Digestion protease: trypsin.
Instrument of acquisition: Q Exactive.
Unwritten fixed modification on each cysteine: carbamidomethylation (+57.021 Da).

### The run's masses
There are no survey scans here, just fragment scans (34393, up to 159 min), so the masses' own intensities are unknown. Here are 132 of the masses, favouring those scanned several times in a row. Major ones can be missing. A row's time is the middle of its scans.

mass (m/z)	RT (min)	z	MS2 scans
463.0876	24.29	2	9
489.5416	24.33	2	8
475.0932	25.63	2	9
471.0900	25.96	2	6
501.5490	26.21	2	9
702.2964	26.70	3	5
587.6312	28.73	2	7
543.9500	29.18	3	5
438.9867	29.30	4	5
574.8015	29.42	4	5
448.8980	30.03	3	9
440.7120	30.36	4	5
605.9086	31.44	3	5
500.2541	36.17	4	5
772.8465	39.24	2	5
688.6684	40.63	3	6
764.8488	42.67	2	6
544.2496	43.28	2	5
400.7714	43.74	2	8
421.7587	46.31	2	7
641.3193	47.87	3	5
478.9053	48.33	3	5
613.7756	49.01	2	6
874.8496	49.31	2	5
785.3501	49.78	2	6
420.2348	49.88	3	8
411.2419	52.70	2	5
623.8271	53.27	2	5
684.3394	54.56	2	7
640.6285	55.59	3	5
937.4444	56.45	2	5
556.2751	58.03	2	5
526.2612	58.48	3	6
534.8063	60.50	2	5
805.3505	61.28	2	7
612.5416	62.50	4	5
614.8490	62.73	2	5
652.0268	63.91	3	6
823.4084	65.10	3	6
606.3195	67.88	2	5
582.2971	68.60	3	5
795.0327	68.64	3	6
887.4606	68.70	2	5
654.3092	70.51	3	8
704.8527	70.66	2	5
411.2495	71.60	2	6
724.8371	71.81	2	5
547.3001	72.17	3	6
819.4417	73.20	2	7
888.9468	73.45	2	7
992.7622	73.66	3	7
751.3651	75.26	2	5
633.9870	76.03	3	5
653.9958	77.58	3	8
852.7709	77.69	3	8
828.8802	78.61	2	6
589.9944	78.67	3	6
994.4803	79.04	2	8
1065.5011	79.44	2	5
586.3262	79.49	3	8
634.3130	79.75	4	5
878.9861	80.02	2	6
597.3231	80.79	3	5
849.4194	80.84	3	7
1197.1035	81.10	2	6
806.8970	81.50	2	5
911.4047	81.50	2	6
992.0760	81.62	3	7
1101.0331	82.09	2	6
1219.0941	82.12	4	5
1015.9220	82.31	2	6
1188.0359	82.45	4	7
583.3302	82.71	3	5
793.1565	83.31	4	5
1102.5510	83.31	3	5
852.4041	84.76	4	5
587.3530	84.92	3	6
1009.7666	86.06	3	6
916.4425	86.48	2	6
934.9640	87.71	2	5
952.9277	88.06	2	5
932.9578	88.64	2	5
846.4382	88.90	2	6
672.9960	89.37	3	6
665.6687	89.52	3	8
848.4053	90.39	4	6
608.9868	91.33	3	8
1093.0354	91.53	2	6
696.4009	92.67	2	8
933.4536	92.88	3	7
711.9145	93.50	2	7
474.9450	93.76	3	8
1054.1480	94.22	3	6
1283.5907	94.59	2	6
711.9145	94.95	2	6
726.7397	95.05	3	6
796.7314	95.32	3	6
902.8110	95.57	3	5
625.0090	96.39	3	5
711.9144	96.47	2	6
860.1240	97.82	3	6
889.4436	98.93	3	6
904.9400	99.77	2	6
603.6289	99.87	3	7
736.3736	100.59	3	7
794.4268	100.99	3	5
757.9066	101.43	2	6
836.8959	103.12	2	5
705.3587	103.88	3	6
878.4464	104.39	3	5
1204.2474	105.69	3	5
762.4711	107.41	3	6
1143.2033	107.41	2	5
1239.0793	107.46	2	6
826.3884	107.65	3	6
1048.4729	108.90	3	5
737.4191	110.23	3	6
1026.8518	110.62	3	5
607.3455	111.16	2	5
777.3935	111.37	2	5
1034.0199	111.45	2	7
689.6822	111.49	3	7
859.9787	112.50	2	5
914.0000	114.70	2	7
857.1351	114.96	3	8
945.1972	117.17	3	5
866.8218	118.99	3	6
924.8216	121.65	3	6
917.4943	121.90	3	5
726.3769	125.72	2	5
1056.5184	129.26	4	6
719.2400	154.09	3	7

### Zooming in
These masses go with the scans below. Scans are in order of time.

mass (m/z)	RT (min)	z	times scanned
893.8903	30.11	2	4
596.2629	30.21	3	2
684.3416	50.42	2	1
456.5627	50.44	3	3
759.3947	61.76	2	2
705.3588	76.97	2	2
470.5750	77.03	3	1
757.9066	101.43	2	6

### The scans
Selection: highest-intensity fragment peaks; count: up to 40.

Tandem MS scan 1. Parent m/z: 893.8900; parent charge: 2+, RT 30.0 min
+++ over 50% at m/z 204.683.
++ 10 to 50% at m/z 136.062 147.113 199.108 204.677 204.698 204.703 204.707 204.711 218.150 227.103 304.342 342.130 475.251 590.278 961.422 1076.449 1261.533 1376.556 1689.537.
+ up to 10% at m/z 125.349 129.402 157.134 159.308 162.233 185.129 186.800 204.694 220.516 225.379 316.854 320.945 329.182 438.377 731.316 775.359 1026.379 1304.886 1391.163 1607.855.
Fragment ions:
147.113,y1
218.150,y2
475.251,y4
590.278,y5
775.359,y7
961.422,y9
1076.449,y10
1261.533,y12
1376.556,y13
185.129,b2
329.182,y3-H2O
157.134,a2
342.130,int. PED
Sequences that fit:
1. LAPEDGQDGENADQEAK 0.99

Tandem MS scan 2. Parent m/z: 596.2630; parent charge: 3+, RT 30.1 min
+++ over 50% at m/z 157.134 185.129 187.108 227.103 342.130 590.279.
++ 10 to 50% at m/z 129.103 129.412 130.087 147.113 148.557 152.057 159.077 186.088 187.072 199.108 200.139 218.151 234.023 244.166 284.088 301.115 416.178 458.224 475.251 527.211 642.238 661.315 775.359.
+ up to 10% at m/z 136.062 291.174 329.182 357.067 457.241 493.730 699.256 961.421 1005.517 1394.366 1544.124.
The same neutral mass as scan 1, at another charge and at about the same time. The peaks in common include scan 1's b2, y1, y2, y4, y5, y7 and y9.
Fragment ions:
147.113,y1
218.151,y2
475.251,y4
590.279,y5
661.315,y6
775.359,y7
961.421,y9
185.129,b2
129.103,y1-H2O
130.087,y1-NH3
200.139,y2-H2O
329.182,y3-H2O
457.241,y4-H2O
458.224,y4-NH3
157.134,a2
159.077,int. GE-CO
186.088,int. GQ
187.072,int. GE
199.108,int. PE-CO
227.103,int. PE
301.115,int. DGQ
342.130,int. PED
527.211,int. PEDGQ
642.238,int. PEDGQD
Sequences that fit:
1. LAPEDGQDGENADQEAK 0.99

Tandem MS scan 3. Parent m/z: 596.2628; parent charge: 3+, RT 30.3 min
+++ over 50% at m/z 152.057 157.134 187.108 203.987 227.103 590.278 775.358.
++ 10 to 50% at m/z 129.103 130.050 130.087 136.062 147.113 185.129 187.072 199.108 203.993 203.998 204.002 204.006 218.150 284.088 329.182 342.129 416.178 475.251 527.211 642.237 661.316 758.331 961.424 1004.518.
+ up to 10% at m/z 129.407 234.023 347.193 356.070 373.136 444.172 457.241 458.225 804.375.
Same precursor as scan 2 and at about the same time. Shared peaks include scan 2's b2, y1, y2, y4, y5, y6, y7 and y9.
Fragment ions:
147.113,y1
218.150,y2
347.193,y3
475.251,y4
590.278,y5
661.316,y6
775.358,y7
961.424,y9
185.129,b2
129.103,y1-H2O
130.087,y1-NH3
329.182,y3-H2O
457.241,y4-H2O
458.225,y4-NH3
758.331,y7-NH3
157.134,a2
342.129,int. PED
373.136,int. DQE
444.172,int. ADQE
527.211,int. PEDGQ
642.237,int. PEDGQD
Sequences that fit:
1. LAPEDGQDGENADQEAK 0.99

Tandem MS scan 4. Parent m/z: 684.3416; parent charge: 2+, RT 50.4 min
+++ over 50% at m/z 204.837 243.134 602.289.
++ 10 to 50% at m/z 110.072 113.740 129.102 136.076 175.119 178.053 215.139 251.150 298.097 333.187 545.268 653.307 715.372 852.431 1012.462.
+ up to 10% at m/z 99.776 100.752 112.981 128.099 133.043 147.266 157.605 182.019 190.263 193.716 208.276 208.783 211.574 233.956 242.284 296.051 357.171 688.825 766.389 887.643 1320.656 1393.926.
Fragment ions:
175.119,y1
333.187,y3
545.268,y5
602.289,y6
715.372,y7
852.431,y8
1012.462,y9
243.134,b2
653.307,b5
766.389,b6
215.139,a2
251.150,int. HL
298.097,int. CH
110.072,imm(H)
133.043,imm(C(cam))
Sequences that fit:
1. LEICHLGPDSAR 0.99

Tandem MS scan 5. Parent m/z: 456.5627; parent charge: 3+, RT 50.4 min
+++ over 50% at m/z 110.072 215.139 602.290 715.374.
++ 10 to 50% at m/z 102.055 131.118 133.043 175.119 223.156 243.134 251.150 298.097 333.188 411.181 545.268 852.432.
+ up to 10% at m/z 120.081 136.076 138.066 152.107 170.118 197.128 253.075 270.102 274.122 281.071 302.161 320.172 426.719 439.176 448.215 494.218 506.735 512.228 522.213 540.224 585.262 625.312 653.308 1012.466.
Same neutral mass as scan 4, in a different charge state and at about the same time. Shared peaks include that scan's b5, y1, y3, y5, y6, y7, y8 and y9.
Fragment ions:
175.119,y1
333.188,y3
448.215,y4
545.268,y5
602.290,y6
715.374,y7
852.432,y8
426.719,y8^2
1012.466,y9
506.735,y9^2
243.134,b2
653.308,b5
585.262,y6-NH3
215.139,a2
625.312,a5
223.156,int. HL-CO
251.150,int. HL
270.102,int. CH-CO
274.122,int. IC
298.097,int. CH
411.181,int. ICH
540.224,int. EICH
102.055,imm(E)
110.072,imm(H)
133.043,imm(C(cam))
Sequences that fit:
1. LEICHLGPDSAR 0.99

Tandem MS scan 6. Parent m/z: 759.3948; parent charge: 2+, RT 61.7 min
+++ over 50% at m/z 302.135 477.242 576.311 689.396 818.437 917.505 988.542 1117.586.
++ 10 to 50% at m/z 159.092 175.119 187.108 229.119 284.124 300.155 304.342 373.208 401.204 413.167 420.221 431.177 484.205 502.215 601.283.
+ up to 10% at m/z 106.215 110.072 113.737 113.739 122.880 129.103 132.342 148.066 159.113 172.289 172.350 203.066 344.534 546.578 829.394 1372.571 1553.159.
Fragment ions:
175.119,y1
420.221,y4
477.242,y5
576.311,y6
689.396,y7
818.437,y8
917.505,y9
988.542,y10
1117.586,y11
187.108,b2
302.135,b3
401.204,b4
601.283,b6
829.394,b8
284.124,b3-H2O
159.113,a2
373.208,a4
203.066,int. SD
229.119,int. VE
300.155,int. VEA
431.177,int. SDVE
Sequences that fit:
1. VSDVEAVEIVGGSTR 0.99

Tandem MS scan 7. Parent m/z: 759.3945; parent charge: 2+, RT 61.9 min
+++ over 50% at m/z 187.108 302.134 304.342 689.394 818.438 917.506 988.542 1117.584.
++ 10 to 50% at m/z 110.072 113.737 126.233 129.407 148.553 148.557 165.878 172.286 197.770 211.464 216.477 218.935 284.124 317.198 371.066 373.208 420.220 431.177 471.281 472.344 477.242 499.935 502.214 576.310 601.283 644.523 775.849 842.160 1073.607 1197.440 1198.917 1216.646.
The same precursor as scan 6 and at about the same time. Recurring here: that scan's y4, y5, y6, y7, y8, y9, y10 and y11.
Fragment ions:
420.220,y4
477.242,y5
576.310,y6
689.394,y7
818.438,y8
917.506,y9
988.542,y10
1117.584,y11
1216.646,y12
187.108,b2
302.134,b3
601.283,b6
284.124,b3-H2O
431.177,int. SDVE
Sequences that fit:
1. VSDVEAVEIVGGSTR 0.99

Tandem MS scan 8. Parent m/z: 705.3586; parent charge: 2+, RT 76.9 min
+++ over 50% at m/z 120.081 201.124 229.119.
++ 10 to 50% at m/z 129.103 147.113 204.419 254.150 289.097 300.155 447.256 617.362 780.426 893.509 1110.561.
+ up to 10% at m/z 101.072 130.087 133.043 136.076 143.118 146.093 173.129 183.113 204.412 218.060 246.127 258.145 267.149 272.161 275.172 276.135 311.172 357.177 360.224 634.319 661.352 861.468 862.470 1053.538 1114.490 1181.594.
Fragment ions:
147.113,y1
360.224,y3
447.256,y4
617.362,y6
780.426,y7
893.509,y8
1053.538,y9
1110.561,y10
1181.594,y11
229.119,b2
300.155,b3
357.177,b4
129.103,y1-H2O
130.087,y1-NH3
201.124,a2
272.161,a3
218.060,int. GC
258.145,int. GLS
289.097,int. AGC
133.043,imm(C(cam))
136.076,imm(Y)
Sequences that fit:
1. DLAGCIYGLSNVK 0.99

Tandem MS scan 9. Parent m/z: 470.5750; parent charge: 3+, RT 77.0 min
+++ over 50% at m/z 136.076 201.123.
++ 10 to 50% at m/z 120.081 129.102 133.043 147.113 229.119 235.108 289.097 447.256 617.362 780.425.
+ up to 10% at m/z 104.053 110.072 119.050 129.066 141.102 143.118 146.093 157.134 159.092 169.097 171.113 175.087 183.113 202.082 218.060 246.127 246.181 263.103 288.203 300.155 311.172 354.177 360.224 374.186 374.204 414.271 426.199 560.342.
Same neutral mass as scan 8, at another charge and at about the same time. Shared peaks include scan 8's b2, b3, y1, y3, y4, y6 and y7.
Fragment ions:
147.113,y1
246.181,y2
360.224,y3
447.256,y4
560.342,y5
617.362,y6
780.425,y7
229.119,b2
300.155,b3
129.102,y1-H2O
201.123,a2
129.066,int. AG
143.118,int. GL-CO
171.113,int. GL
202.082,int. SN
218.060,int. GC
289.097,int. AGC
133.043,imm(C(cam))
136.076,imm(Y)
Sequences that fit:
1. DLAGCIYGLSNVK 0.99

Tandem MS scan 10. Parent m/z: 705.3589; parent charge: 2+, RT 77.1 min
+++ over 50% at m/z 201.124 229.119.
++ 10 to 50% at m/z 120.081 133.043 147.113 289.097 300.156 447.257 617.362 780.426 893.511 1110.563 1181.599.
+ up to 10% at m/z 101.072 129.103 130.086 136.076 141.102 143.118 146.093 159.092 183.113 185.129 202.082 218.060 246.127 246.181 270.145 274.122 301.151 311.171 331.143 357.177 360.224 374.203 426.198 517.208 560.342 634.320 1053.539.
Same neutral mass as scan 9, in a different charge state and at about the same time. Shared peaks include scan 9's b3, y1, y2, y3, y4, y5, y6 and y7.
Fragment ions:
147.113,y1
246.181,y2
360.224,y3
447.257,y4
560.342,y5
617.362,y6
780.426,y7
893.511,y8
1053.539,y9
1110.563,y10
1181.599,y11
229.119,b2
300.156,b3
357.177,b4
517.208,b5
129.103,y1-H2O
130.086,y1-NH3
201.124,a2
185.129,int. LA
202.082,int. SN
218.060,int. GC
246.127,int. CI-CO
274.122,int. CI
289.097,int. AGC
301.151,int. SNV
331.143,int. GCI
133.043,imm(C(cam))
136.076,imm(Y)
Sequences that fit:
1. DLAGCIYGLSNVK 0.99

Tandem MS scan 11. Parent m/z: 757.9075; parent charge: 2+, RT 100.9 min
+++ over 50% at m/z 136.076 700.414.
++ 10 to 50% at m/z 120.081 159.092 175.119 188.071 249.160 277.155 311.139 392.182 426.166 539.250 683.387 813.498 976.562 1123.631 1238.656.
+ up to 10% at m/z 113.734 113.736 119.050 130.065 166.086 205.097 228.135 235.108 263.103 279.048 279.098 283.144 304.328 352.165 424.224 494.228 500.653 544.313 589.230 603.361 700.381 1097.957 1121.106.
Fragment ions:
175.119,y1
603.361,y5
700.414,y6
813.498,y7
976.562,y8
1123.631,y9
1238.656,y10
277.155,b2
392.182,b3
539.250,b4
683.387,y6-NH3
249.160,a2
235.108,int. DF-CO
263.103,int. DF
279.098,int. YD
283.144,int. FY-CO
311.139,int. FY
424.224,int. FYL
426.166,int. YDF
589.230,int. YDFY
120.081,imm(F)
136.076,imm(Y)
Sequences that fit:
1. IYDFYLPPAFLR 0.99

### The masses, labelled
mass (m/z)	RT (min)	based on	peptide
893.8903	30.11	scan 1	LAPEDGQDGENADQEAK
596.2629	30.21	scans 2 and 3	LAPEDGQDGENADQEAK
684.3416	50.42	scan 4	LEICHLGPDSAR
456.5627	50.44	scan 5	LEICHLGPDSAR
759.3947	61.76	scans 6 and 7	VSDVEAVEIVGGSTR
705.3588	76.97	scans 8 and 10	DLAGCIYGLSNVK
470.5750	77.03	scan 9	DLAGCIYGLSNVK
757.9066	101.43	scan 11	IYDFYLPPAFLR